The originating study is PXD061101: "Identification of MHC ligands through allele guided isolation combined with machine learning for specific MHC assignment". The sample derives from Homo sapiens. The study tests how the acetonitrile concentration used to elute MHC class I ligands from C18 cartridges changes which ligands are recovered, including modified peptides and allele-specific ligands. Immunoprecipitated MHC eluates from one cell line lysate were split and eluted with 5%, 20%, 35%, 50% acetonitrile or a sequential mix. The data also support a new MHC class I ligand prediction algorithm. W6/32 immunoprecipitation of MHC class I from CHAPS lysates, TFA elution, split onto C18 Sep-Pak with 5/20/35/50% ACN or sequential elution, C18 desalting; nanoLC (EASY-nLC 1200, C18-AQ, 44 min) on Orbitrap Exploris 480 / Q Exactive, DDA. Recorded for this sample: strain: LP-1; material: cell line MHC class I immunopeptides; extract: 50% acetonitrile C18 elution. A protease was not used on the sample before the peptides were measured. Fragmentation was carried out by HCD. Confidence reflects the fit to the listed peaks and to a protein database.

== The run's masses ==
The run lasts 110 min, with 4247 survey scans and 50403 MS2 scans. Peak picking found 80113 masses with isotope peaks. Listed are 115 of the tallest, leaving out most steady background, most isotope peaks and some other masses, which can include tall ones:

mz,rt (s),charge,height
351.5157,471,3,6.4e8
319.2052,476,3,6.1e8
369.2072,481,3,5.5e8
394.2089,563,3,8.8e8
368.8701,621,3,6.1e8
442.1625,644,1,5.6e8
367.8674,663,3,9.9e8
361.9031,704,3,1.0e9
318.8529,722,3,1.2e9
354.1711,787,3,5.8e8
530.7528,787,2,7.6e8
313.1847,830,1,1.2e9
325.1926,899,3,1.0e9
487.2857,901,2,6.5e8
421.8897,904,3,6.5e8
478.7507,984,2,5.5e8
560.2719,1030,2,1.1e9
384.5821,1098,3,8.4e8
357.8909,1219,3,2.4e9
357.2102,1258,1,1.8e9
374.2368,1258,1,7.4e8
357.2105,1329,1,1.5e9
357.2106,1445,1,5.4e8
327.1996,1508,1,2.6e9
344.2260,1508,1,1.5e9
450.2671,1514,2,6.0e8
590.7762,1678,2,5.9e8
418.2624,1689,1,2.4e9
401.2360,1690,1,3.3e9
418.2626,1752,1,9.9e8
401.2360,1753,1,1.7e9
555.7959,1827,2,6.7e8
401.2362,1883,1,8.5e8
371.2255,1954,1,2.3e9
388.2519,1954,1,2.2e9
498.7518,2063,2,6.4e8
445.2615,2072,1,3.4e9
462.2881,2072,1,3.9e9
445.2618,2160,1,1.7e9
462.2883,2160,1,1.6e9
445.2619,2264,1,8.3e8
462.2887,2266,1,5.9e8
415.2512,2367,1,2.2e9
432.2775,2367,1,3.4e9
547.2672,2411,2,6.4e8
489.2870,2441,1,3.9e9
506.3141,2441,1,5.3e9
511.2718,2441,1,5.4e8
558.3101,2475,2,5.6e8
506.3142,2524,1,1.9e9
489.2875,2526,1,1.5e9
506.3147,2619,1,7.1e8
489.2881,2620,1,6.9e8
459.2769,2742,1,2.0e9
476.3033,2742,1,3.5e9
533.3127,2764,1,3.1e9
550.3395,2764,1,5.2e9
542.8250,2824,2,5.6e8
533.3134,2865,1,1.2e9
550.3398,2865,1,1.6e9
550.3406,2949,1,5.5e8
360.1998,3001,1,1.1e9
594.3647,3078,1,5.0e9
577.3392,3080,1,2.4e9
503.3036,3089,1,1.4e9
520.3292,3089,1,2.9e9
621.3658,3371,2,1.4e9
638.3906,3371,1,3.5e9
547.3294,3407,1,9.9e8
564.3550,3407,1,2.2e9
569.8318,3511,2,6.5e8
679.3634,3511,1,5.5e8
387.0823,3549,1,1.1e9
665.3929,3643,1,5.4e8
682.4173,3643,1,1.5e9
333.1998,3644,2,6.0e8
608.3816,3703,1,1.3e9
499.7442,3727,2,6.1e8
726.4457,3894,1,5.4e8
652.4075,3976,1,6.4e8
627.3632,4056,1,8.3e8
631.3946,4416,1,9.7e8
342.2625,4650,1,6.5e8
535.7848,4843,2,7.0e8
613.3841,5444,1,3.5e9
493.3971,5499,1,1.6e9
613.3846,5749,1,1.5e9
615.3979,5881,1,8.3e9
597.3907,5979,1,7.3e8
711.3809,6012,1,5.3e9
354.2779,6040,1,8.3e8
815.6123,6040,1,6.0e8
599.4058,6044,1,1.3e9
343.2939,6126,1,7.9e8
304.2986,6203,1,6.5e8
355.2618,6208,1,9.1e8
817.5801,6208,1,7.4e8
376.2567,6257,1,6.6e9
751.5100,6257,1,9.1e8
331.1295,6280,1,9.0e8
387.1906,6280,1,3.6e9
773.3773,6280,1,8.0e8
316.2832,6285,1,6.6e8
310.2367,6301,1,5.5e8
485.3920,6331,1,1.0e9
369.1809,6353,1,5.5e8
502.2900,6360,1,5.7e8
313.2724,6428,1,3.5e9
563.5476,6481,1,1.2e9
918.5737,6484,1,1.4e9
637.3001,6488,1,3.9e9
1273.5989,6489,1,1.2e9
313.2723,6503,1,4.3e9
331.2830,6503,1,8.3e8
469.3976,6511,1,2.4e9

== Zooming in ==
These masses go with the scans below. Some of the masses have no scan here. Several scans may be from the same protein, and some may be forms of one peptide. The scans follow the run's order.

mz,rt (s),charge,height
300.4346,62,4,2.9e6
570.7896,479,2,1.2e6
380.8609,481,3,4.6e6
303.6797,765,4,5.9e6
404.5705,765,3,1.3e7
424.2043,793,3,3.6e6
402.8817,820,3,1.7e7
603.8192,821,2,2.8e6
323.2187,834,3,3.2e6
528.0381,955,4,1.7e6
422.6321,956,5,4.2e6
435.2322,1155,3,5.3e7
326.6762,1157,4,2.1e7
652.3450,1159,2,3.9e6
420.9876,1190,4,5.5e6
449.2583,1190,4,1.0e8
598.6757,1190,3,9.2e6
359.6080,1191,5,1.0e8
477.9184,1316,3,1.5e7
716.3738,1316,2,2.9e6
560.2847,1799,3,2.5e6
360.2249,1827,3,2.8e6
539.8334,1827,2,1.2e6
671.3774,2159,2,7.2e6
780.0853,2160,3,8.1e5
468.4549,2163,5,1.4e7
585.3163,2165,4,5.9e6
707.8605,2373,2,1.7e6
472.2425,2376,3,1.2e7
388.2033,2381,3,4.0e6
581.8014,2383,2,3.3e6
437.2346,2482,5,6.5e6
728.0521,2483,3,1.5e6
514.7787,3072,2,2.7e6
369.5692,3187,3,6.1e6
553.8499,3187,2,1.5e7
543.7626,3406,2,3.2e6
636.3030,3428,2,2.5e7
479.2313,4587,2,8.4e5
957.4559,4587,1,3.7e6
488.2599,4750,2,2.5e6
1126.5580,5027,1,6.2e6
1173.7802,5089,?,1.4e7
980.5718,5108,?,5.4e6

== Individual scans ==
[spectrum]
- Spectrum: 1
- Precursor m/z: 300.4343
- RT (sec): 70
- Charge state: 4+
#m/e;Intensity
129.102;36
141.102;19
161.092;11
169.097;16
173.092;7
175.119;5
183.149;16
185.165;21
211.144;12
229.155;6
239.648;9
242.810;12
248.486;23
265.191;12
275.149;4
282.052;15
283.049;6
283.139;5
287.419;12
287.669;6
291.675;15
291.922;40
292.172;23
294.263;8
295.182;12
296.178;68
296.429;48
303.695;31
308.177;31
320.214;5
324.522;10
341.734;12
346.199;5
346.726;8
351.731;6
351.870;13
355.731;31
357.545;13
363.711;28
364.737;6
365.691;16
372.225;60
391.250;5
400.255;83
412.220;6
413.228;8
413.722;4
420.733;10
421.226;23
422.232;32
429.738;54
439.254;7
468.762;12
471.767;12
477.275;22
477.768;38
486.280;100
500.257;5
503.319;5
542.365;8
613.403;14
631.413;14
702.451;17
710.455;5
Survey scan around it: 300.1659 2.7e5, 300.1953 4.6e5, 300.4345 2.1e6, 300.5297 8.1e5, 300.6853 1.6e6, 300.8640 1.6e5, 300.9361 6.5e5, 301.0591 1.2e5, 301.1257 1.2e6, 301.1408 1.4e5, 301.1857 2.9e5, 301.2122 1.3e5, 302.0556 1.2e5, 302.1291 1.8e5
Fragment assignments: y4^2 = 303.70, y5^2 = 372.23, y5^3 = 248.49, y6^2 = 429.74, y7^2 = 486.28, y7^3 = 324.52, y8^3 = 357.55, y1-H2O = 129.10, y4-NH3^2 = 295.18, y5-NH3^2 = 363.71, y6-H2O^2 = 420.73, y6-NH3^2 = 421.23, y7-H2O^2 = 477.28, y7-NH3^2 = 477.77, b2-NH3 = 211.14, b4-NH3 = 439.25, parent-NH3^4 = 296.18, parent-NH3^4+i = 296.43
Top hit: KVLDHFRRK
Confidence in the match: 95%
Protein: Structural maintenance of chromosomes protein 3 (SMC3, Q9UQE7)

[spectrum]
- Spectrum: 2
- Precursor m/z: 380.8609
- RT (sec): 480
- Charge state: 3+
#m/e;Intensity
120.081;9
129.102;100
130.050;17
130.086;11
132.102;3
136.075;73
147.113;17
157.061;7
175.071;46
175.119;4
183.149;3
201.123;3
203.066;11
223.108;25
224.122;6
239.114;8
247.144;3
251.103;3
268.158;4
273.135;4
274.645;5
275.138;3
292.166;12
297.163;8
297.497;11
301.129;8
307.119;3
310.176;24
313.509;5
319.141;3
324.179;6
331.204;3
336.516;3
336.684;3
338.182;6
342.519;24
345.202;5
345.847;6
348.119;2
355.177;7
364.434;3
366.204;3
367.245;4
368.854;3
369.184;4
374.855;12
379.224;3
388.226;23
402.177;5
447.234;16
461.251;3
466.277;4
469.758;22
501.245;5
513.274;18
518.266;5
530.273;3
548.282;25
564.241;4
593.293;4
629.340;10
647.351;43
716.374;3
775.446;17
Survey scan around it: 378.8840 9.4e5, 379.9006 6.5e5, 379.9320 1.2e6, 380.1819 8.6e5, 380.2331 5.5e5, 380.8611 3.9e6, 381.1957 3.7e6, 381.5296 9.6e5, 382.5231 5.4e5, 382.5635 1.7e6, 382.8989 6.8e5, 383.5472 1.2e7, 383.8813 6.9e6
Fragment assignments: y1 = 147.11, y2 = 310.18, y3 = 447.23, y3^2 = 224.12, y4 = 548.28, y4^2 = 274.65, y5 = 647.35, y5^2 = 324.18, y6 = 775.45, y6^2 = 388.23, y7^2 = 469.76, y7^3 = 313.51, y8^2 = 513.27, y8^3 = 342.52, b2 = 203.07, b5 = 593.29, y1-H2O = 129.10, y1-NH3 = 130.09, y2-H2O = 292.17, y4-H2O = 530.27, y5-H2O = 629.34, y6-H2O^2 = 379.22, b3-H2O = 348.12, a2 = 175.07, parent-H2O^3 = 374.86, VT internal = 201.12, SY-CO internal = 223.11, TH internal = 239.11, SY internal = 251.10, HY-CO internal = 273.14, HY internal = 301.13, VTH internal = 338.18, THY internal = 402.18, KVTH internal = 466.28, VTHY internal = 501.25, imm(Y) = 136.08
Top hit: DSYKVTHYK
Confidence in the match: 99%
Protein: Nicotinamide phosphoribosyltransferase (NAMPT, P43490)

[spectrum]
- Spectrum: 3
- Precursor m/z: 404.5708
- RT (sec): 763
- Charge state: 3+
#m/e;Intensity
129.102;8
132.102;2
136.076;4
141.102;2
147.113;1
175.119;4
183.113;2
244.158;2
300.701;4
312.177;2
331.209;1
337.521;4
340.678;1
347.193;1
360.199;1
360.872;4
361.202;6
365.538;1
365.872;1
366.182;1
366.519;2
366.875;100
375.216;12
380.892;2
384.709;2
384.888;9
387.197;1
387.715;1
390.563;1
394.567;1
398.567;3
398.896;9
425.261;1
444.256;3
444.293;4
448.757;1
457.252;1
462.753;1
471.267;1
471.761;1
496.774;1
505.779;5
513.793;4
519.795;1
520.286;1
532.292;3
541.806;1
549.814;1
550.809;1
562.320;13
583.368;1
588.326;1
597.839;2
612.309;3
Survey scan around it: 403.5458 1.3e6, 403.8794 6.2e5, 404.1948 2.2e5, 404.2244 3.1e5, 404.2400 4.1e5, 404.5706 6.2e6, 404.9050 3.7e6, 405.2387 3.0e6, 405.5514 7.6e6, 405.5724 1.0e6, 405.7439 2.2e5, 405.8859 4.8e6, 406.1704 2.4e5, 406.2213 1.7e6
Fragment assignments: y1 = 132.10, y4 = 444.29, y5^2 = 300.70, y8^2 = 444.26, y10^3 = 380.89, b6 = 612.31, b7^2 = 384.71, b9^2 = 462.75, y5-NH3 = 583.37, y9-NH3^2 = 513.79, y10-NH3^2 = 562.32, b10-NH3^2 = 532.29, a2 = 141.10, parent-H2O^3 = 398.57, parent-NH3^3 = 398.90
Top hit: APRASERGVRL
Confidence in the match: 99%
Protein: Neurabin-2 (PPP1R9B, Q96SB3)

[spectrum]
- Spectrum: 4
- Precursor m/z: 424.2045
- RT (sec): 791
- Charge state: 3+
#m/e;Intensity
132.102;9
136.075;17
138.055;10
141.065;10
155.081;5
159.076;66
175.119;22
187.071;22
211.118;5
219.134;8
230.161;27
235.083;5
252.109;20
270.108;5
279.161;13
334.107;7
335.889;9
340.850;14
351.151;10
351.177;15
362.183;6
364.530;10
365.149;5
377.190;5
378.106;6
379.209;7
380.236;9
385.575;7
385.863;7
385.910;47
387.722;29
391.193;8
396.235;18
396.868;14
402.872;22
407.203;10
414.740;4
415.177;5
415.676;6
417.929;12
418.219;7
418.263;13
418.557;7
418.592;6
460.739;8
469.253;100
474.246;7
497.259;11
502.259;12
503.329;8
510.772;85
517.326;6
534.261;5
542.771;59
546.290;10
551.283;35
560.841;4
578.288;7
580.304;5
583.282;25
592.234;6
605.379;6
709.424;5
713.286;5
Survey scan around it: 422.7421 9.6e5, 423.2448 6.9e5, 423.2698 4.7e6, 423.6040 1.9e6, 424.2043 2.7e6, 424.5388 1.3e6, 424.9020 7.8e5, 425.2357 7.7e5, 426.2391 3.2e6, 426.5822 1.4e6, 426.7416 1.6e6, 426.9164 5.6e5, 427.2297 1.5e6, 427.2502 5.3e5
Fragment assignments: y1 = 175.12, y3^2 = 230.16, y5^2 = 387.72, y6^2 = 469.25, y7^2 = 542.77, y7^3 = 362.18, y8^2 = 578.29, y8^3 = 385.86, b2 = 187.07, b3 = 334.11, y5-NH3^2 = 379.21, y6-NH3^2 = 460.74, y7-CH4SO^2 = 510.77, y7-NH3^2 = 534.26, y8-CH4SO^2 = 546.29, b3-CH4SO = 270.11, a2 = 159.08, parent-CH4SO^3 = 402.87, imm(Y) = 136.08
Top hit: DAM[+15.9949]YWEKRR
Confidence in the match: 99%
Protein: Nuclear factor interleukin-3-regulated protein (NFIL3, Q16649)

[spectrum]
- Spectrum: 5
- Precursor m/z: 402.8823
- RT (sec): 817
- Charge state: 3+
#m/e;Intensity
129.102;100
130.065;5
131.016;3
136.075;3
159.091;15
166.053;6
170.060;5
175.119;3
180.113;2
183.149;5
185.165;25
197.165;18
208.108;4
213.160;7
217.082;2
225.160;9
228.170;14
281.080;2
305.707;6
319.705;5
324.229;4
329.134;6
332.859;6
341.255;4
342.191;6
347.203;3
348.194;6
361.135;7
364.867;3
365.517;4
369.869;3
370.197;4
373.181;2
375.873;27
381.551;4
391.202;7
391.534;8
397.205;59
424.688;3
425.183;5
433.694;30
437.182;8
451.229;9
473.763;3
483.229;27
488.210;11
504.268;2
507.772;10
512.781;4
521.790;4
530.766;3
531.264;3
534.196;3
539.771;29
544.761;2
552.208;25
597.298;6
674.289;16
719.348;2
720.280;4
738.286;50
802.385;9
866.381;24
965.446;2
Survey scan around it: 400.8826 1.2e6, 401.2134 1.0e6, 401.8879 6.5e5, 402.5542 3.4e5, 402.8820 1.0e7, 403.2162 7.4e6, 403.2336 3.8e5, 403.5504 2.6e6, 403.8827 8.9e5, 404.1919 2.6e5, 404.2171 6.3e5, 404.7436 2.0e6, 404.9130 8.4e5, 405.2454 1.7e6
Fragment assignments: y1 = 166.05, y2 = 281.08, y3 = 437.18, y4 = 552.21, y5 = 738.29, y6 = 866.38, y6^2 = 433.69, y7 = 965.45, y7^2 = 483.23, y8^2 = 539.77, b3 = 341.26, y2-CH4SO = 217.08, y3-CH4SO = 373.18, y4-CH4SO = 488.21, y4-H2O = 534.20, y5-CH4SO = 674.29, y5-H2O = 720.28, y5-NH3^2 = 361.14, y6-CH4SO = 802.39, y6-H2O^2 = 424.69, y6-NH3^2 = 425.18, y7-CH4SO^2 = 451.23, y8-CH4SO^2 = 507.77, y8-H2O^2 = 530.77, b2-NH3 = 225.16, b3-NH3 = 324.23, b5-NH3^2 = 319.71, b8-NH3^2 = 512.78, parent-CH4SO^3 = 381.55, parent-NH3^3 = 397.21, IV-CO internal = 185.17, IV internal = 213.16, VK internal = 228.17, imm(W) = 159.09, y8-H2O^2+i = 531.26
Top hit: KIVKWDRDM[+15.9949]
Confidence in the match: 99%
Protein: Beta-2-microglobulin (B2M, P61769)

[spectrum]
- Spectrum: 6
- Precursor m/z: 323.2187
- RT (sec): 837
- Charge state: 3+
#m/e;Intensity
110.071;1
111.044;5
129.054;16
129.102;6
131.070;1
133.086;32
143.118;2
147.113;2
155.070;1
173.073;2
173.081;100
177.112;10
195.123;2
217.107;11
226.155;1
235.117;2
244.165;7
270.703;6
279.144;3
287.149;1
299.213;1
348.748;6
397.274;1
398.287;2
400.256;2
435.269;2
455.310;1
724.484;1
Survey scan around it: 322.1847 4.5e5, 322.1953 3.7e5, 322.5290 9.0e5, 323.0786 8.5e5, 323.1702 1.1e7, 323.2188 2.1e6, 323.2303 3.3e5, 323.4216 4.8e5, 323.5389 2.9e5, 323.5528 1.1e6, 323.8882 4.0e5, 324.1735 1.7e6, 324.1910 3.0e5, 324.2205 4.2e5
Fragment assignments: y1 = 147.11, y2 = 244.17, y4 = 400.26, b3 = 398.29, b4 = 455.31, b7 = 724.48, y1-H2O = 129.10, y2-H2O = 226.16
Top hit: RIKGIGVPK
Confidence in the match: 90%
Protein: Endothelin receptor type B (EDNRB, P24530)

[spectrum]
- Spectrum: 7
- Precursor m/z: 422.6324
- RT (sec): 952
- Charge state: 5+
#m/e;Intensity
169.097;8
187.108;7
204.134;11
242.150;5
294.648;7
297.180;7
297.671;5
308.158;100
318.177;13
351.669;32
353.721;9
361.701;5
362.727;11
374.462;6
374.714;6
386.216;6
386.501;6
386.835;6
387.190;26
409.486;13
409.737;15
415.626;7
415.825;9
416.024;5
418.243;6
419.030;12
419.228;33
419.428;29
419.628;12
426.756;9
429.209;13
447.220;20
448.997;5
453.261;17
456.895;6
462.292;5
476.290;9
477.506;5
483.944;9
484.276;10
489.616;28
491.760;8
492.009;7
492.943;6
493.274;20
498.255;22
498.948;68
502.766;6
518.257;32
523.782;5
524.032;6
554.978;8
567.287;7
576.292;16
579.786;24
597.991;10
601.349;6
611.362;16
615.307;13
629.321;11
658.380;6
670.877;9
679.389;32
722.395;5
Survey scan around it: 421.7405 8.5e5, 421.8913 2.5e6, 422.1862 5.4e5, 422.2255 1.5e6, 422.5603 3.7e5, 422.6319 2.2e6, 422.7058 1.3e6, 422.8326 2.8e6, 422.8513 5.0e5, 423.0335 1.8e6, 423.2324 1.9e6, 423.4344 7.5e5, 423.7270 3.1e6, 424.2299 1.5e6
Fragment assignments: y2 = 204.13, y3 = 318.18, y4 = 447.22, y5 = 518.26, y6 = 615.31, y6^2 = 308.16, y9^2 = 498.26, y10^2 = 579.79, y11^2 = 629.32, b3 = 386.22, b5 = 611.36, b6^2 = 362.73, b7^2 = 426.76, b8^2 = 476.29, b11^2 = 679.39, b11^3 = 453.26, b12^3 = 498.95, b14^3 = 554.98, b15^3 = 597.99, y2-NH3 = 187.11, y4-H2O = 429.21, b5-H2O^2 = 297.18, b5-NH3^2 = 297.67, b6-H2O^2 = 353.72, b7-NH3^2 = 418.24, b11-NH3^2 = 670.88, parent-H2O^5 = 419.03, parent-NH3^5 = 419.23, PA internal = 169.10, IQ internal = 242.15, parent-NH3^5+i = 419.43, parent-NH3^5+2i = 419.63
Top hit: QRTPKIQVYSRHPAENGK
Confidence in the match: 99%
Protein: Beta-2-microglobulin (B2M, P61769)

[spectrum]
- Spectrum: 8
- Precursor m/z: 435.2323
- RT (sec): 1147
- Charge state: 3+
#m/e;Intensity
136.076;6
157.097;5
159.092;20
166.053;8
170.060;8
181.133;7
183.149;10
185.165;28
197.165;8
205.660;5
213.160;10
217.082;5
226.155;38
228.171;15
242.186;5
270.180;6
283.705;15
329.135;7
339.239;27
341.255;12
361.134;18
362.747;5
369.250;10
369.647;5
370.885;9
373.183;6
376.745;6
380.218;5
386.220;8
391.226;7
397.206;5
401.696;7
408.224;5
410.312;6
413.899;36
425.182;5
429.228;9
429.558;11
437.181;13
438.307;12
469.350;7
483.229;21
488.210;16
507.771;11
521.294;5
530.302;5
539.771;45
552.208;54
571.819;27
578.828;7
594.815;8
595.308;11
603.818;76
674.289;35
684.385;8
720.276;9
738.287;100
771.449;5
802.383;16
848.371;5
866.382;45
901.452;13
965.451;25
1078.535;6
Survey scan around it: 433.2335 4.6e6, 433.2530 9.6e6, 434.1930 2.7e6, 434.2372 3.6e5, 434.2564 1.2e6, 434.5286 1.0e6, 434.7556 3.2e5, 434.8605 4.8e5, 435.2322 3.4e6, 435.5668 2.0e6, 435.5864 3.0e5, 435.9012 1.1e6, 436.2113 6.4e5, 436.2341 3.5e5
Against scan 5, the neutral mass is about 97.05 Da heavier. The peaks in common include scan 5's y1, y3, y4, y5, y6, y7, y7^2 and y8^2. Shifted by that mass: that scan's b3 to 438.31 (b4 here).
Fragment assignments: y1 = 166.05, y3 = 437.18, y4 = 552.21, y5 = 738.29, y5^2 = 369.65, y6 = 866.38, y7 = 965.45, y7^2 = 483.23, y8 = 1078.54, y8^2 = 539.77, y9^2 = 603.82, b2 = 226.16, b3 = 339.24, b4 = 438.31, b5^2 = 283.71, b6^2 = 376.75, y2-CH4SO = 217.08, y3-CH4SO = 373.18, y4-CH4SO = 488.21, y5-CH4SO = 674.29, y5-H2O = 720.28, y5-NH3^2 = 361.13, y6-CH4SO = 802.38, y6-H2O = 848.37, y6-NH3^2 = 425.18, y7-CH4SO = 901.45, y8-CH4SO^2 = 507.77, y9-CH4SO^2 = 571.82, y9-H2O^2 = 594.82, y9-NH3^2 = 595.31, a4 = 410.31, parent-CH4SO^3 = 413.90, parent-H2O^3 = 429.23, parent-NH3^3 = 429.56, IV-CO internal = 185.17, IV internal = 213.16, VK internal = 228.17, KI internal = 242.19, KIV internal = 341.26, KIVK internal = 469.35, imm(W) = 159.09
Top hit: PKIVKWDRDM[+15.9949]
Confidence in the match: 99%
Protein: Beta-2-microglobulin (B2M, P61769)

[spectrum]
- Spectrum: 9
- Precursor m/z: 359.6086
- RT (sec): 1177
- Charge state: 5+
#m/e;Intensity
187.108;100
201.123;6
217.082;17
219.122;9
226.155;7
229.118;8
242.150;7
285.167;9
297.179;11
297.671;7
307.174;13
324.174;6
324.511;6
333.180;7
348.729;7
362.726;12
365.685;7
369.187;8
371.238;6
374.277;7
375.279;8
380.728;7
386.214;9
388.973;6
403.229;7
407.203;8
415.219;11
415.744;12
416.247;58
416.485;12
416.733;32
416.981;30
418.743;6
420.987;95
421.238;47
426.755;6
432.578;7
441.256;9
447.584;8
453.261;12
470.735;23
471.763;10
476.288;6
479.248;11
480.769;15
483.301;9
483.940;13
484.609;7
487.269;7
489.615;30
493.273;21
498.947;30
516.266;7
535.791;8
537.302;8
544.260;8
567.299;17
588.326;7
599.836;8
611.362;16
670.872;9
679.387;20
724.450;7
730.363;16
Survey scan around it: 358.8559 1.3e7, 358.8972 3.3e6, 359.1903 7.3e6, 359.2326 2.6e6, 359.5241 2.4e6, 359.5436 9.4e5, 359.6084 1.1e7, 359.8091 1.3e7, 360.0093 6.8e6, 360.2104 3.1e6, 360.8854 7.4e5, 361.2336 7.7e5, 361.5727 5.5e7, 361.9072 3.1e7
Fragment assignments: y2 = 187.11, y5 = 567.30, y6 = 730.36, y6^2 = 365.69, y7^2 = 415.22, y8^2 = 479.25, y9^2 = 535.79, y10^2 = 599.84, y11^3 = 432.58, b2 = 242.15, b6 = 724.45, b6^2 = 362.73, b8^2 = 483.30, y8-NH3^2 = 470.74, QRT internal = 386.21, YSR internal = 407.20, YSRH internal = 544.26
Top hit: IQRTPKIQVYSRHPA
Confidence in the match: 99%
Protein: Beta-2-microglobulin (B2M, P61769)

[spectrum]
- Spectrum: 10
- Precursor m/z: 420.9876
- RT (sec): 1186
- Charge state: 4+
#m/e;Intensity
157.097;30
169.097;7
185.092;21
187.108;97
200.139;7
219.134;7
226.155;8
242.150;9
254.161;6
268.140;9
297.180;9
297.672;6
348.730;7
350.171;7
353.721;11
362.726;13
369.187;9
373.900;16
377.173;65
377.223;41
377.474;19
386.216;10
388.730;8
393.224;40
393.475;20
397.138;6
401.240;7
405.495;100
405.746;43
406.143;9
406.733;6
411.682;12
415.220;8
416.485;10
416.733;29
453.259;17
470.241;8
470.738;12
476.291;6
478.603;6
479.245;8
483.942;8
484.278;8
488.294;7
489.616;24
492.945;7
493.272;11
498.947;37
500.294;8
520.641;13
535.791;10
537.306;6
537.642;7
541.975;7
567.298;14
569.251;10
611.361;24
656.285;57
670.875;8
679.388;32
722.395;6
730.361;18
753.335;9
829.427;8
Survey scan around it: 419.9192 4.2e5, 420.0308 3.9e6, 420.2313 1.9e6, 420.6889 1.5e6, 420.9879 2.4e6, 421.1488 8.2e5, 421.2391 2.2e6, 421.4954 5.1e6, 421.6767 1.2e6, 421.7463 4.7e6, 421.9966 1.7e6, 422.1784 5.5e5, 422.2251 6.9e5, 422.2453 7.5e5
Against scan 9, this peptide measures about 113.09 Da lighter. Recurring here: that scan's y2, y5, y6, y7^2, y8^2 and y9^2. Moved by the same mass: that scan's b6 to 611.36 (b5 here).
Fragment assignments: y2 = 187.11, y5 = 567.30, y6 = 730.36, y7 = 829.43, y7^2 = 415.22, y8^2 = 479.25, y9^2 = 535.79, b3 = 386.22, b5 = 611.36, b6^2 = 362.73, b6^3 = 242.15, b8^2 = 476.29, b11^2 = 679.39, b11^3 = 453.26, b12^3 = 498.95, y2-H2O = 169.10, y8-H2O^2 = 470.24, y8-NH3^2 = 470.74, b2-NH3 = 268.14, b3-NH3 = 369.19, b5-H2O^2 = 297.18, b5-NH3^2 = 297.67, b6-H2O^2 = 353.72, b11-NH3^2 = 670.88, parent-H2O^4 = 416.49, parent-NH3^4 = 416.73, VYS internal = 350.17
Top hit: QRTPKIQVYSRHPA
Confidence in the match: 99%
Protein: Beta-2-microglobulin (B2M, P61769)

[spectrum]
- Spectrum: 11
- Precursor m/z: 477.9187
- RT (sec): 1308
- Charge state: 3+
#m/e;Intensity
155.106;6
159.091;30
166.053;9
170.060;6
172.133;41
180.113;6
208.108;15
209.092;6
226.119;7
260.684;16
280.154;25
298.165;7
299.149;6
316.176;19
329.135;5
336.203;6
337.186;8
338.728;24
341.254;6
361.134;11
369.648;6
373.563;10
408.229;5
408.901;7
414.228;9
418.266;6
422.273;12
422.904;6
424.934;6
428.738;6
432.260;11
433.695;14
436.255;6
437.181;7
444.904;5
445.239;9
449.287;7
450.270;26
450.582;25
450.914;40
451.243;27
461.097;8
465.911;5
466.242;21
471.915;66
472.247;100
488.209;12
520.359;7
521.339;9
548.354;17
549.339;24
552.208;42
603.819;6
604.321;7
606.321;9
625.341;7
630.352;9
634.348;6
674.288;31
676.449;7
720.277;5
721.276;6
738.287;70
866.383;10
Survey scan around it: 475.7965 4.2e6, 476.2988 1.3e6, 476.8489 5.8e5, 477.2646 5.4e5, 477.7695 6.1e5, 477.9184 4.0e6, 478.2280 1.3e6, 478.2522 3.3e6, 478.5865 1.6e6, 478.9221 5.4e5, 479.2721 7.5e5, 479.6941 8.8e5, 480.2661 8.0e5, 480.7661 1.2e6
Against scan 8, the neutral mass is about 128.06 Da heavier. Recurring here: that scan's y1, y3, y4, y5, y5^2, y6 and y9^2.
Fragment assignments: y1 = 166.05, y3 = 437.18, y4 = 552.21, y5 = 738.29, y5^2 = 369.65, y6 = 866.38, y6^2 = 433.70, y9^2 = 603.82, b2 = 226.12, y4-CH4SO = 488.21, y5-CH4SO = 674.29, y5-H2O = 720.28, y5-NH3^2 = 361.13, b2-H2O = 208.11, b2-NH3 = 209.09, b3-H2O = 336.20, b3-NH3 = 337.19, b4-H2O = 449.29, b4-NH3 = 450.27, b5-H2O = 548.35, b5-NH3 = 549.34, b6-H2O = 676.45, b6-H2O^2 = 338.73, b7-NH3^2 = 432.26, b10-NH3^2 = 625.34, parent-H2O^3 = 471.92, parent-NH3^3 = 472.25, KIV internal = 341.25, imm(W) = 159.09, y9^2+i = 604.32
Top hit: QPKIVKWDRDM[+15.9949]
Confidence in the match: 99%
Protein: Beta-2-microglobulin (B2M, P61769)

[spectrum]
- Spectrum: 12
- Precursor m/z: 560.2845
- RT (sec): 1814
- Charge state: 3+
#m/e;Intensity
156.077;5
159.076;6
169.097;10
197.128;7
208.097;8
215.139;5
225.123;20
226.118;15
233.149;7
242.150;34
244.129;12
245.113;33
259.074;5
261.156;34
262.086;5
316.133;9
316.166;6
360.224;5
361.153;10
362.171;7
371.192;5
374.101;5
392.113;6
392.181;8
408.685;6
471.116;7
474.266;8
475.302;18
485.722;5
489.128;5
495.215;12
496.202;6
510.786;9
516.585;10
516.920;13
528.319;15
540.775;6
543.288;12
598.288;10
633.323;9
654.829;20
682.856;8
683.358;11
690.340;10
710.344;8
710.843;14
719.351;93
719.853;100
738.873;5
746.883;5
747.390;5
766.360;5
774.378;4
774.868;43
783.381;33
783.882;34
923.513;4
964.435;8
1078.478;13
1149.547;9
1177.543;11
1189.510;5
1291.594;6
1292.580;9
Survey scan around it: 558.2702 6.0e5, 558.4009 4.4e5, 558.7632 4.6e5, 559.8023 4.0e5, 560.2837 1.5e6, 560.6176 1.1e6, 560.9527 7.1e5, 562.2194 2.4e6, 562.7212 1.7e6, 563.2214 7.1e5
Fragment assignments: y2 = 261.16, y3 = 360.22, y4 = 474.27, y6 = 690.34, y9^2 = 540.78, y10^2 = 598.29, y11^2 = 654.83, y12^2 = 719.35, y13^2 = 783.38, b2 = 242.15, b3 = 371.19, y2-NH3 = 244.13, y12-H2O^2 = 710.34, y12-NH3^2 = 710.84, y13-H2O^2 = 774.38, y13-NH3^2 = 774.87, b2-NH3 = 225.12, AS internal = 159.08, y12^2+i = 719.85, y13^2+i = 783.88
Top hit: LQEIDRYASENVNK
Confidence in the match: 99%
Protein: Ras-related protein Rab-1A (RAB1A, P62820) (or a close relative)

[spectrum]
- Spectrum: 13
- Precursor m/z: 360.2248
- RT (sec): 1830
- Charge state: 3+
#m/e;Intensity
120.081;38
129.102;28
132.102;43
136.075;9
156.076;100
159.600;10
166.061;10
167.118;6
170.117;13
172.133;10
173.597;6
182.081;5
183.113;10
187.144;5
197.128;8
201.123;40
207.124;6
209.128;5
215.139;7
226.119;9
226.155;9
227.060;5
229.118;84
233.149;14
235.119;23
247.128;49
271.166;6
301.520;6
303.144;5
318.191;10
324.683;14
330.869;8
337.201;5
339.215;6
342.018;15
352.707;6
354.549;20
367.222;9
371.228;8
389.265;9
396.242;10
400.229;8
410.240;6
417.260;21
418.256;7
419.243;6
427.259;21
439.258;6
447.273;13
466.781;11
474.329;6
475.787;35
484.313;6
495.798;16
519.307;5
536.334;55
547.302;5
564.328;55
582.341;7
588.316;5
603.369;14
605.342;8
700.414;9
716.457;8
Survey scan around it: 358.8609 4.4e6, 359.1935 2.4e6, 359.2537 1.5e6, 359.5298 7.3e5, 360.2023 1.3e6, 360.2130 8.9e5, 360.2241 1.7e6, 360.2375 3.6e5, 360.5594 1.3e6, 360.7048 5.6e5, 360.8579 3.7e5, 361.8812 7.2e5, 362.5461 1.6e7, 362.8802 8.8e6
Fragment assignments: y1 = 132.10, y2 = 233.15, y4 = 474.33, y5 = 603.37, y6 = 716.46, y7^2 = 427.26, y8^2 = 475.79, b2 = 226.16, b5 = 605.34, b6^2 = 367.22, y2-H2O = 215.14, y7-H2O^2 = 418.26, y8-H2O^2 = 466.78, b2-NH3 = 209.13, b3-NH3^2 = 173.60, b5-NH3 = 588.32, parent-NH3^3 = 354.55, LEK internal = 371.23, LEKL internal = 484.31
Top hit: KPHLEKLTL
Confidence in the match: 99%
Protein: Tubulin polyglutamylase complex subunit 2 (TPGS2, Q68CL5)

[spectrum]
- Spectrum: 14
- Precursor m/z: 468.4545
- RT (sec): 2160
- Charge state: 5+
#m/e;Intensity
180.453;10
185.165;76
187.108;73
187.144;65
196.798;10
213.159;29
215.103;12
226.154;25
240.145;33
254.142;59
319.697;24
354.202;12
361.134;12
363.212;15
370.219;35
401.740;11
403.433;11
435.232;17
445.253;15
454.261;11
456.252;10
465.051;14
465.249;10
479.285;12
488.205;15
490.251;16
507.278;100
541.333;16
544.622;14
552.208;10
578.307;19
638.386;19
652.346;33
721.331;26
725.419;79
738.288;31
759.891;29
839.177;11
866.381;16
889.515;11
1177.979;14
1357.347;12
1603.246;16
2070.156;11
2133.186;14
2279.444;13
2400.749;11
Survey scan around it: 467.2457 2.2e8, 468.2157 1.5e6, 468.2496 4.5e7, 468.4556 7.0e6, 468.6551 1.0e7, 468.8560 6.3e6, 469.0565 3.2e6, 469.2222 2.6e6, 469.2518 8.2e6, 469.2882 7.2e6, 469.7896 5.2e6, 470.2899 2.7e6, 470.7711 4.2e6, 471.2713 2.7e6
Compared with scan 11, the neutral mass is about 906.50 Da heavier. Shared peaks include scan 11's y4, y5 and y6.
Fragment assignments: y4 = 552.21, y5 = 738.29, y6 = 866.38, y10^2 = 652.35, y10^3 = 435.23, y12^2 = 759.89, y13^3 = 544.62, y14^3 = 578.31, b3 = 370.22, b4 = 507.28, b4^2 = 254.14, b6^2 = 354.20, b8^2 = 454.26, y5-NH3^2 = 361.13, b4-NH3 = 490.25, b7-H2O^2 = 401.74, b8-H2O^2 = 445.25, a4 = 479.29, parent-NH3^5 = 465.05, IV-CO internal = 185.17, IV internal = 213.16, PK internal = 226.15, parent-NH3^5+i = 465.25
Top hit: RVNHVTLSQPKIVKWDRDM[+15.9949]
Confidence in the match: 99%
Protein: Beta-2-microglobulin (B2M, P61769)

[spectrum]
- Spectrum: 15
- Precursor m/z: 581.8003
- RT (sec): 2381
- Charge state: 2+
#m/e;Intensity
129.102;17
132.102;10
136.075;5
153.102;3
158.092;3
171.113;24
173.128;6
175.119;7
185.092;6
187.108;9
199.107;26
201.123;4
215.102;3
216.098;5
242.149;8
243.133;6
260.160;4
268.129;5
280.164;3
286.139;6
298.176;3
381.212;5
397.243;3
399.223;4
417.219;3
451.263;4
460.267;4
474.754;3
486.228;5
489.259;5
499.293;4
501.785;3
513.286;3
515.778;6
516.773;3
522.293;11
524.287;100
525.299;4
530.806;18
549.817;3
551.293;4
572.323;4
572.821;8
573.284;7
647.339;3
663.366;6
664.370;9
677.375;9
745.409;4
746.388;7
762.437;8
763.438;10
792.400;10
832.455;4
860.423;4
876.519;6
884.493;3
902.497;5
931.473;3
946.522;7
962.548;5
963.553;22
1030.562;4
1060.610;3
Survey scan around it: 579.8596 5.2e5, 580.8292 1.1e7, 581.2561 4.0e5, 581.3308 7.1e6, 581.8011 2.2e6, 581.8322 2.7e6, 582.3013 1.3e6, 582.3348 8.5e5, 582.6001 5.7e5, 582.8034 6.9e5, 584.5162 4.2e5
Fragment assignments: y1 = 175.12, y3 = 417.22, y5 = 677.38, y6 = 792.40, y7^2 = 474.75, y8^2 = 524.29, b2 = 215.10, b4 = 486.23, b6 = 746.39, b7 = 860.42, y1-NH3 = 158.09, y4-NH3 = 513.29, y7-NH3 = 931.47, y8-NH3^2 = 515.78, a2 = 187.11, parent-NH3^2 = 573.28
Top hit: DVRDFINQR
Confidence in the match: 99%
Protein: Cadherin-6 (CDH6, P55285)
Another precursor seems to contribute: TPSLVKSTSQL, 2+, precursor 580.83. Ions: y1 = 132.10, b2 = 199.11, y2 = 260.16, b3 = 286.14, b4 = 399.22, y6 = 663.37, y7 = 762.44, y9 = 962.55

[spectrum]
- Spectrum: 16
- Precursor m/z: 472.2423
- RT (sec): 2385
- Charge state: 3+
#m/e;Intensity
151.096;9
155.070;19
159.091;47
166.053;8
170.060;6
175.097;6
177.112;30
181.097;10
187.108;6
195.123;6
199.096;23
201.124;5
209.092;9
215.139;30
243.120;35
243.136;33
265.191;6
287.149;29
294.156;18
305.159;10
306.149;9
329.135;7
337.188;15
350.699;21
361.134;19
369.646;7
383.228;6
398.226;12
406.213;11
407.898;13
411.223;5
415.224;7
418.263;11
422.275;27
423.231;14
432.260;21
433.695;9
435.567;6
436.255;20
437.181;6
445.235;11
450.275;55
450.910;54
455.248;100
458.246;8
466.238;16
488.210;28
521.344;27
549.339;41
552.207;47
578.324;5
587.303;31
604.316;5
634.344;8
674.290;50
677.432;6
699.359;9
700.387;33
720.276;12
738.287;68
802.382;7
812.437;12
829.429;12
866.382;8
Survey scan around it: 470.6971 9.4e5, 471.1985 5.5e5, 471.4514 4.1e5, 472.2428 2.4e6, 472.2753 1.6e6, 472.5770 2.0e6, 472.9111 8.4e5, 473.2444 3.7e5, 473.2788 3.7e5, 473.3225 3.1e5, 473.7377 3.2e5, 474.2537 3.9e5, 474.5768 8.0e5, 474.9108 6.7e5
Relative to scan 11, this peptide measures about 17.03 Da lighter. Recurring here: scan 11's y1, y3, y4, y5, y5^2, y6 and y6^2. Moved by the same mass: that scan's b2 to 209.09.
Fragment assignments: y1 = 166.05, y3 = 437.18, y4 = 552.21, y5 = 738.29, y5^2 = 369.65, y6 = 866.38, y6^2 = 433.70, b2 = 209.09, b3 = 337.19, b4 = 450.28, b5 = 549.34, b6 = 677.43, b7^2 = 432.26, y4-CH4SO = 488.21, y5-CH4SO = 674.29, y5-H2O = 720.28, y5-NH3^2 = 361.13, y6-CH4SO = 802.38, a2 = 181.10, a4 = 422.28, a5 = 521.34, parent-CH4SO^3 = 450.91, parent-H2O^3 = 466.24, imm(W) = 159.09
Top hit: [-17.0265]-QPKIVKWDRDM[+15.9949]
Confidence in the match: 99%
Protein: Beta-2-microglobulin (B2M, P61769)

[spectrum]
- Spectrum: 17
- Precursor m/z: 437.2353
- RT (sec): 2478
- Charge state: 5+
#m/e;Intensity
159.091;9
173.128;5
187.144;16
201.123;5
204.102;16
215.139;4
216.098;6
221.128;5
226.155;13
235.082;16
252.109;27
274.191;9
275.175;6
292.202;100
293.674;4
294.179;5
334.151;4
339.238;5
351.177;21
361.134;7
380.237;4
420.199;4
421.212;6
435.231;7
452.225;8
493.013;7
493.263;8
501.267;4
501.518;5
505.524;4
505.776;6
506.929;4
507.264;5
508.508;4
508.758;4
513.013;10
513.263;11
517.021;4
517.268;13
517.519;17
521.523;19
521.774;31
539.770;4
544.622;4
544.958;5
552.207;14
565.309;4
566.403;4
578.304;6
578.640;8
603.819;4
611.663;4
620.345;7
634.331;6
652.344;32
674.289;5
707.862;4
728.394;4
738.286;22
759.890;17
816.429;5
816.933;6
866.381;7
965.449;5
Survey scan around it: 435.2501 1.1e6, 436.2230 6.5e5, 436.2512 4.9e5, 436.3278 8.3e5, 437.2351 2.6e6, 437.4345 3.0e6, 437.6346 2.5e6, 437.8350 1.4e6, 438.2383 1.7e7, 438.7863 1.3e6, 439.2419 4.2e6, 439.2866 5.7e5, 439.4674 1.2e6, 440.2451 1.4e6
Relative to scan 14, this peptide measures about 156.10 Da lighter. Recurring here: scan 14's y4, y5, y6, y10^2, y10^3, y12^2, y13^3 and y14^3. Moved by the same mass: that scan's b4 to 351.18 (b3 here).
Fragment assignments: y4 = 552.21, y5 = 738.29, y6 = 866.38, y7 = 965.45, y8^2 = 539.77, y9^2 = 603.82, y10^2 = 652.34, y10^3 = 435.23, y12^2 = 759.89, y12^3 = 506.93, y13^2 = 816.43, y13^3 = 544.62, y14^3 = 578.30, b3 = 351.18, y5-CH4SO = 674.29, y5-NH3^2 = 361.13, y10-CH4SO^2 = 620.35, y11-NH3^2 = 707.86, b3-NH3 = 334.15, PKI internal = 339.24, NHVT internal = 452.23, PKIVK internal = 566.40, imm(W) = 159.09, y12^3+i = 507.26, y13^3+i = 544.96, y14^3+i = 578.64, y13^2+i = 816.93
Top hit: VNHVTLSQPKIVKWDRDM[+15.9949]
Confidence in the match: 99%
Protein: Beta-2-microglobulin (B2M, P61769)

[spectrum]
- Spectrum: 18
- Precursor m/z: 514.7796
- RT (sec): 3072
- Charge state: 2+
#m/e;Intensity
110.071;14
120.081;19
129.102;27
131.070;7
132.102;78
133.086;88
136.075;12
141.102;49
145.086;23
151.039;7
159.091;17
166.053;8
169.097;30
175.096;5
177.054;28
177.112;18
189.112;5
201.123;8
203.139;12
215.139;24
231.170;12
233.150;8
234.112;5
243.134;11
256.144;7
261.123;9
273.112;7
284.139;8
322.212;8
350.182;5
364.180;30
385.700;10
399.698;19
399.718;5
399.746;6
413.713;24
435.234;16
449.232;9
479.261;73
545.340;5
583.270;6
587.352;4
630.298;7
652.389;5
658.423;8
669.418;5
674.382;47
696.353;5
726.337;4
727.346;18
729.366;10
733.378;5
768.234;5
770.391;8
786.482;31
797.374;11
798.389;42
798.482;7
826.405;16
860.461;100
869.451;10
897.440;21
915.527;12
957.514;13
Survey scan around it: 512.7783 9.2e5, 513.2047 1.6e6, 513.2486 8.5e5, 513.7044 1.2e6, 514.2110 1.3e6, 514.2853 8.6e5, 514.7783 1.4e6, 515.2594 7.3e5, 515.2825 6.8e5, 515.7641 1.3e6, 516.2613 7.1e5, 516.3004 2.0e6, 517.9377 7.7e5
Fragment assignments: y1 = 132.10, y2 = 231.17, y5 = 587.35, y6 = 674.38, y7 = 860.46, y8 = 957.51, y8^2 = 479.26, b2 = 169.10, b6 = 727.35, b6^2 = 364.18, b7 = 798.39, b7^2 = 399.70, b8^2 = 449.23, a2 = 141.10, a7 = 770.39, PW-CO internal = 256.14, PW internal = 284.14, imm(W) = 159.09
Top hit: APWSREAVL
Confidence in the match: 99%
Protein: Mitochondrial ribosome and complex I assembly factor AltMIEF1 (MIEF1, L0R8F8)

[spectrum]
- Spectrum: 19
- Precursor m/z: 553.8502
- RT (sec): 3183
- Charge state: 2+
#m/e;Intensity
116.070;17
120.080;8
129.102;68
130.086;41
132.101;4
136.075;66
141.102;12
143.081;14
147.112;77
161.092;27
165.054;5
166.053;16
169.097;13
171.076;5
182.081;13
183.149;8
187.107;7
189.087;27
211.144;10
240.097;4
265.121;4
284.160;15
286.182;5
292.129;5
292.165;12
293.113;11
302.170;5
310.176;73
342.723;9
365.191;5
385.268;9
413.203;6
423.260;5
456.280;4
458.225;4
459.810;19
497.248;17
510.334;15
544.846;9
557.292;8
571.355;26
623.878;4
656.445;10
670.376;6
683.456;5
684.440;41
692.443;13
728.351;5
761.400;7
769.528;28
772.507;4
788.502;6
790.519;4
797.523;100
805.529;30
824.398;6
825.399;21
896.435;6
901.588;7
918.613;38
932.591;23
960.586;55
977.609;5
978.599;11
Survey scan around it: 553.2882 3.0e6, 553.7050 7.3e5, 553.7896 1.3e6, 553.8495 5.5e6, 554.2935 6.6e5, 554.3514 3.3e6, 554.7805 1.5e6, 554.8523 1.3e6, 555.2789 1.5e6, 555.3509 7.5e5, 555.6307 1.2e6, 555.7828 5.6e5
Fragment assignments: y1 = 147.11, y2 = 310.18, y3 = 423.26, y5 = 692.44, y6 = 805.53, y7 = 918.61, y7^2 = 459.81, y8^2 = 510.33, b2 = 189.09, b3 = 302.17, b5 = 571.36, b5^2 = 286.18, b6 = 684.44, b6^2 = 342.72, b7 = 797.52, b8 = 960.59, y1-H2O = 129.10, y1-NH3 = 130.09, y2-H2O = 292.17, y6-NH3 = 788.50, y7-NH3 = 901.59, b2-H2O = 171.08, b3-H2O = 284.16, a2 = 161.09, a6 = 656.45, a7 = 769.53, a8 = 932.59, parent-H2O^2 = 544.85, imm(Y) = 136.08
Top hit: STLLRIIYK
Confidence in the match: 99%
Protein: Endothelin receptor type B (EDNRB, P24530)

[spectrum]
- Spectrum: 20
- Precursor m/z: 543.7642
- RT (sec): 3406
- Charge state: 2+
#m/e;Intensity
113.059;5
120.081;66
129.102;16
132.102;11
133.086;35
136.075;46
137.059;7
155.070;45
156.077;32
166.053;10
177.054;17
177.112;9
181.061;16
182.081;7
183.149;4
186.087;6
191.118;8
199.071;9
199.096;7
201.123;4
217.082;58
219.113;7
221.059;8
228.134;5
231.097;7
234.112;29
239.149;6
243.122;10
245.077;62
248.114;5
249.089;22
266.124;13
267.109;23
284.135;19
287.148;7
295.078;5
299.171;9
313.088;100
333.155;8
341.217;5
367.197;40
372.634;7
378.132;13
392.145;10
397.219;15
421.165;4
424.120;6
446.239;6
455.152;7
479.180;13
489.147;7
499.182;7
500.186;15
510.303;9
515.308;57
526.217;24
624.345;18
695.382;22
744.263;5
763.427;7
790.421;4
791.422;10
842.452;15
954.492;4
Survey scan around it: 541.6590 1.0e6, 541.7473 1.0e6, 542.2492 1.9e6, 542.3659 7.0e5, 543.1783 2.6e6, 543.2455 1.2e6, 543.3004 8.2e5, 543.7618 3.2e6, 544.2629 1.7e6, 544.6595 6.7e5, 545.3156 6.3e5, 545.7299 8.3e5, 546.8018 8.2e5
Fragment assignments: y1 = 156.08, y2 = 284.14, y3 = 397.22, y4 = 510.30, y5 = 624.35, y6 = 695.38, y7 = 842.45, b2 = 245.08, b3 = 392.15, y2-H2O = 266.12, y2-NH3 = 267.11, a2 = 217.08, ANL internal = 299.17, FAN internal = 333.16, NLI internal = 341.22, FANL internal = 446.24, imm(F) = 120.08
Top hit: DEFANLIQH
Confidence in the match: 99%
Protein: Fanconi anemia group D2 protein (FANCD2, Q9BXW9)

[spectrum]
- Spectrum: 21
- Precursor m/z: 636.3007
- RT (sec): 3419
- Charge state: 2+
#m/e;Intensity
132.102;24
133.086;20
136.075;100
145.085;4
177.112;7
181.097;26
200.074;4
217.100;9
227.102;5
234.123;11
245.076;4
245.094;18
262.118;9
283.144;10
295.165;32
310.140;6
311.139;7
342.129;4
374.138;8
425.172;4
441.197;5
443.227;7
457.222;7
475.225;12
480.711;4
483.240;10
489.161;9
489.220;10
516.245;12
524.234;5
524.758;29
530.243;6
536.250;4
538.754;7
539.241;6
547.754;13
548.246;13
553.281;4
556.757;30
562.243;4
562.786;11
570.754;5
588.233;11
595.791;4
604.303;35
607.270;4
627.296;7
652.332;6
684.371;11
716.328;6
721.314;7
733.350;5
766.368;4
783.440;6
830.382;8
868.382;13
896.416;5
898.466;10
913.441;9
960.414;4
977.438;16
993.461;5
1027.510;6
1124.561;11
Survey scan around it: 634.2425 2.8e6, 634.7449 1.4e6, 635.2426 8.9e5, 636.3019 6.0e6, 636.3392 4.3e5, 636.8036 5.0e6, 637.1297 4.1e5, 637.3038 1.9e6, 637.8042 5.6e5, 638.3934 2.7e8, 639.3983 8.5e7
Fragment assignments: y1 = 132.10, y2 = 295.17, y5 = 684.37, y6 = 783.44, y7 = 898.47, y8 = 1027.51, y9 = 1124.56, y9^2 = 562.79, b2 = 245.09, b3 = 374.14, b4 = 489.16, b5 = 588.23, b6 = 716.33, b8 = 977.44, b8^2 = 489.22, b9^2 = 570.75, b2-CH4SO = 181.10, b3-CH4SO = 310.14, b5-CH4SO = 524.23, b6-CH4SO = 652.33, b7-CH4SO = 766.37, b8-CH4SO = 913.44, b8-NH3 = 960.41, b8-NH3^2 = 480.71, b9-NH3^2 = 562.24, a2 = 217.10, parent-CH4SO^2 = 604.30, parent-H2O^2 = 627.30, PE internal = 227.10, NF-CO internal = 234.12, ED internal = 245.08, NF internal = 262.12, FY-CO internal = 283.14, FY internal = 311.14, PED internal = 342.13, PEDV internal = 441.20, imm(Y) = 136.08
Top hit: M[+15.9949]PEDVKNFYL
Confidence in the match: 99%
Protein: Tubulin polyglutamylase complex subunit 2 (TPGS2, Q68CL5)

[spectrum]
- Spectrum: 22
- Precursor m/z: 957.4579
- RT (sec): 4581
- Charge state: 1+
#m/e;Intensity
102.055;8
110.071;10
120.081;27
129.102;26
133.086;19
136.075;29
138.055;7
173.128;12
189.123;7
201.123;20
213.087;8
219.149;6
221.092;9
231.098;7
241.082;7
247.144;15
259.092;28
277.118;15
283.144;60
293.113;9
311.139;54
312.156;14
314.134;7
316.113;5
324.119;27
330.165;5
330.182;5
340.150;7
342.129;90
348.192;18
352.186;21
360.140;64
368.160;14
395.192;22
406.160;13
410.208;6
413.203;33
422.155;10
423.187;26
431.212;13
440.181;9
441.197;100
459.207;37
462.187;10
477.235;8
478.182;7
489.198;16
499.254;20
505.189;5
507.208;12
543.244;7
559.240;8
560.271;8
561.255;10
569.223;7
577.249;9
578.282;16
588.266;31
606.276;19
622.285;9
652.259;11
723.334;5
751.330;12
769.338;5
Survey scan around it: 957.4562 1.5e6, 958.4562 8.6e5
Fragment assignments: y2 = 189.12, y3 = 352.19, y4 = 499.25, b2 = 259.09, b3 = 360.14, b4 = 459.21, b5 = 606.28, b6 = 769.34, b4-H2O = 441.20, b5-H2O = 588.27, b6-H2O = 751.33, a1 = 102.06, a2 = 231.10, a4 = 431.21, a5 = 578.28, ETV-H2O internal = 312.16, ETV internal = 330.17, TVF-H2O internal = 330.18, TVF internal = 348.19, FYG internal = 368.16, VFY internal = 410.21, ETVF internal = 477.24, imm(F) = 120.08, imm(Y) = 136.08
Top hit: EETVFYGL
Confidence in the match: 99%
Protein: Nicotinamide phosphoribosyltransferase (NAMPT, P43490)

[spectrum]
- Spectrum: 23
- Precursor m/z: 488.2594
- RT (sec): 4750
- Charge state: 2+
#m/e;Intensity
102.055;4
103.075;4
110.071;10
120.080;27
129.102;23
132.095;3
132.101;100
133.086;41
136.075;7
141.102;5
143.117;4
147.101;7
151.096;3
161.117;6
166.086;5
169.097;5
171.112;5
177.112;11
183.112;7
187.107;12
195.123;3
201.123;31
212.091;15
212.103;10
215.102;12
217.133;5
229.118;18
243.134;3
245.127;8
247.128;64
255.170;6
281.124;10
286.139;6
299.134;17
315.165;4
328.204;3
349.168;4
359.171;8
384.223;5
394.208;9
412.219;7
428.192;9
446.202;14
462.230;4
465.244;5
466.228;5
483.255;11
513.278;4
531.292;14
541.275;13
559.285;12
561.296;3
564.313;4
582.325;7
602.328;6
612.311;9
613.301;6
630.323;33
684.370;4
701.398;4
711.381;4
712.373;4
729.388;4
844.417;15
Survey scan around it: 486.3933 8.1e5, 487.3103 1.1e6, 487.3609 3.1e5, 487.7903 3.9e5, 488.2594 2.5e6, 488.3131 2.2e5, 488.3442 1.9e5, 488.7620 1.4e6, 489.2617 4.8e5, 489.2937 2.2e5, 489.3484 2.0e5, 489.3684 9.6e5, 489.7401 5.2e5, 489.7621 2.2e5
Fragment assignments: y1 = 132.10, y2 = 247.13, b2 = 245.13, b3 = 359.17, b4 = 446.20, b5 = 559.29, b6 = 630.32, b7 = 729.39, b8 = 844.42, y2-H2O = 229.12, b4-H2O = 428.19, b5-H2O = 541.28, b6-H2O = 612.31, b6-NH3 = 613.30, b7-H2O = 711.38, a2 = 217.13, a5 = 531.29, a6 = 602.33, a7 = 701.40, AV-CO internal = 143.12, AV internal = 171.11, SI-H2O internal = 183.11, VD-CO internal = 187.11, SI internal = 201.12, PN internal = 212.10, VD internal = 215.10, PNS-H2O internal = 281.12, AVD internal = 286.14, PNS internal = 299.13, NSI internal = 315.17, PNSI internal = 412.22, PNSIA internal = 483.26, PNSIAV internal = 582.33, imm(F) = 120.08
Top hit: FPNSIAVDL
Confidence in the match: 99%
Protein: HEAT repeat-containing protein 3 (HEATR3, Q7Z4Q2)

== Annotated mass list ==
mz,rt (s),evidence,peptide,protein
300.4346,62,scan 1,KVLDHFRRK,SMC3
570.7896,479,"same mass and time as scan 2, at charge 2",DSYKVTHYK,NAMPT
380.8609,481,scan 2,DSYKVTHYK,NAMPT
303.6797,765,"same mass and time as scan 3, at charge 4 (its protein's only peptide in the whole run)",APRASERGVRL,PPP1R9B (rests on one peptide)
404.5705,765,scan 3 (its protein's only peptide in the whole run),APRASERGVRL,PPP1R9B (rests on one peptide)
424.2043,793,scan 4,DAM[+15.9949]YWEKRR,NFIL3
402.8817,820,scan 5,KIVKWDRDM[+15.9949],B2M
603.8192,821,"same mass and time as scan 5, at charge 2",KIVKWDRDM[+15.9949],B2M
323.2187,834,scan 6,RIKGIGVPK,EDNRB
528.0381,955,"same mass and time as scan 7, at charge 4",QRTPKIQVYSRHPAENGK,B2M
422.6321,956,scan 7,QRTPKIQVYSRHPAENGK,B2M
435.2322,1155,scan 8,PKIVKWDRDM[+15.9949],B2M
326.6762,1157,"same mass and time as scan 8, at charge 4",PKIVKWDRDM[+15.9949],B2M
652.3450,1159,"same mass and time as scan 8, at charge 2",PKIVKWDRDM[+15.9949],B2M
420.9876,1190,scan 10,QRTPKIQVYSRHPA,B2M
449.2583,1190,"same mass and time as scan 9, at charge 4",IQRTPKIQVYSRHPA,B2M
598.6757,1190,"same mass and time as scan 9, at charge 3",IQRTPKIQVYSRHPA,B2M
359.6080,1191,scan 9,IQRTPKIQVYSRHPA,B2M
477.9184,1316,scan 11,QPKIVKWDRDM[+15.9949],B2M
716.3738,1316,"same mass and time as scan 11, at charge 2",QPKIVKWDRDM[+15.9949],B2M
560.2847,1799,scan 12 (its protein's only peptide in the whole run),LQEIDRYASENVNK,RAB1A (or a close relative) (rests on one peptide)
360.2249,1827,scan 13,KPHLEKLTL,TPGS2
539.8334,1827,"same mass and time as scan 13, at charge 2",KPHLEKLTL,TPGS2
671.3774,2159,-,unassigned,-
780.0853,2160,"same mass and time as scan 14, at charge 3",RVNHVTLSQPKIVKWDRDM[+15.9949],B2M
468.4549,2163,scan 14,RVNHVTLSQPKIVKWDRDM[+15.9949],B2M
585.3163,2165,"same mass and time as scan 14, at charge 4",RVNHVTLSQPKIVKWDRDM[+15.9949],B2M
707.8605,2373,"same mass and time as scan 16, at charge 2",[-17.0265]-QPKIVKWDRDM[+15.9949],B2M
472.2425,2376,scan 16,[-17.0265]-QPKIVKWDRDM[+15.9949],B2M
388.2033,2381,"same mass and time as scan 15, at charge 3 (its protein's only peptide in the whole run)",DVRDFINQR,CDH6 (rests on one peptide)
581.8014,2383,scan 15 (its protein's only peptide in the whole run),DVRDFINQR,CDH6 (rests on one peptide)
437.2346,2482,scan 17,VNHVTLSQPKIVKWDRDM[+15.9949],B2M
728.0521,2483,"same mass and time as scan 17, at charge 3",VNHVTLSQPKIVKWDRDM[+15.9949],B2M
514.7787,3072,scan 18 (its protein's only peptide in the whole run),APWSREAVL,MIEF1 (rests on one peptide)
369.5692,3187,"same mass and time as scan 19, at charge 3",STLLRIIYK,EDNRB
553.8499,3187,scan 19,STLLRIIYK,EDNRB
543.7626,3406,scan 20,DEFANLIQH,FANCD2
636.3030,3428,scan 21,M[+15.9949]PEDVKNFYL,TPGS2
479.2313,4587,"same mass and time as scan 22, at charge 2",EETVFYGL,NAMPT
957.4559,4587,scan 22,EETVFYGL,NAMPT
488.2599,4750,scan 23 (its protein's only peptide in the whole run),FPNSIAVDL,HEATR3 (rests on one peptide)
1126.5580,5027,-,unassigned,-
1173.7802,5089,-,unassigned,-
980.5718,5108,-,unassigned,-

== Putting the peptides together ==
- Scans 2 and 22: 2 peptides of Nicotinamide phosphoribosyltransferase (NAMPT, P43490). These scans cover residues 16-24 and 55-62 of its 491 residues.
- Scans 5, 7, 8, 9, 10, 11, 14, 16 and 17: 8 peptides of Beta-2-microglobulin (B2M, P61769). These scans cover residues 21-39 and 101-119 of its 119 residues.
- Scans 6 and 19: 2 peptides of Endothelin receptor type B (EDNRB, P24530). These scans cover residues 120-128 and 208-216 of its 442 residues.
- Scans 13 and 21: 2 peptides of Tubulin polyglutamylase complex subunit 2 (TPGS2, Q68CL5). These scans cover residues 14-22 and 61-70 of its 300 residues.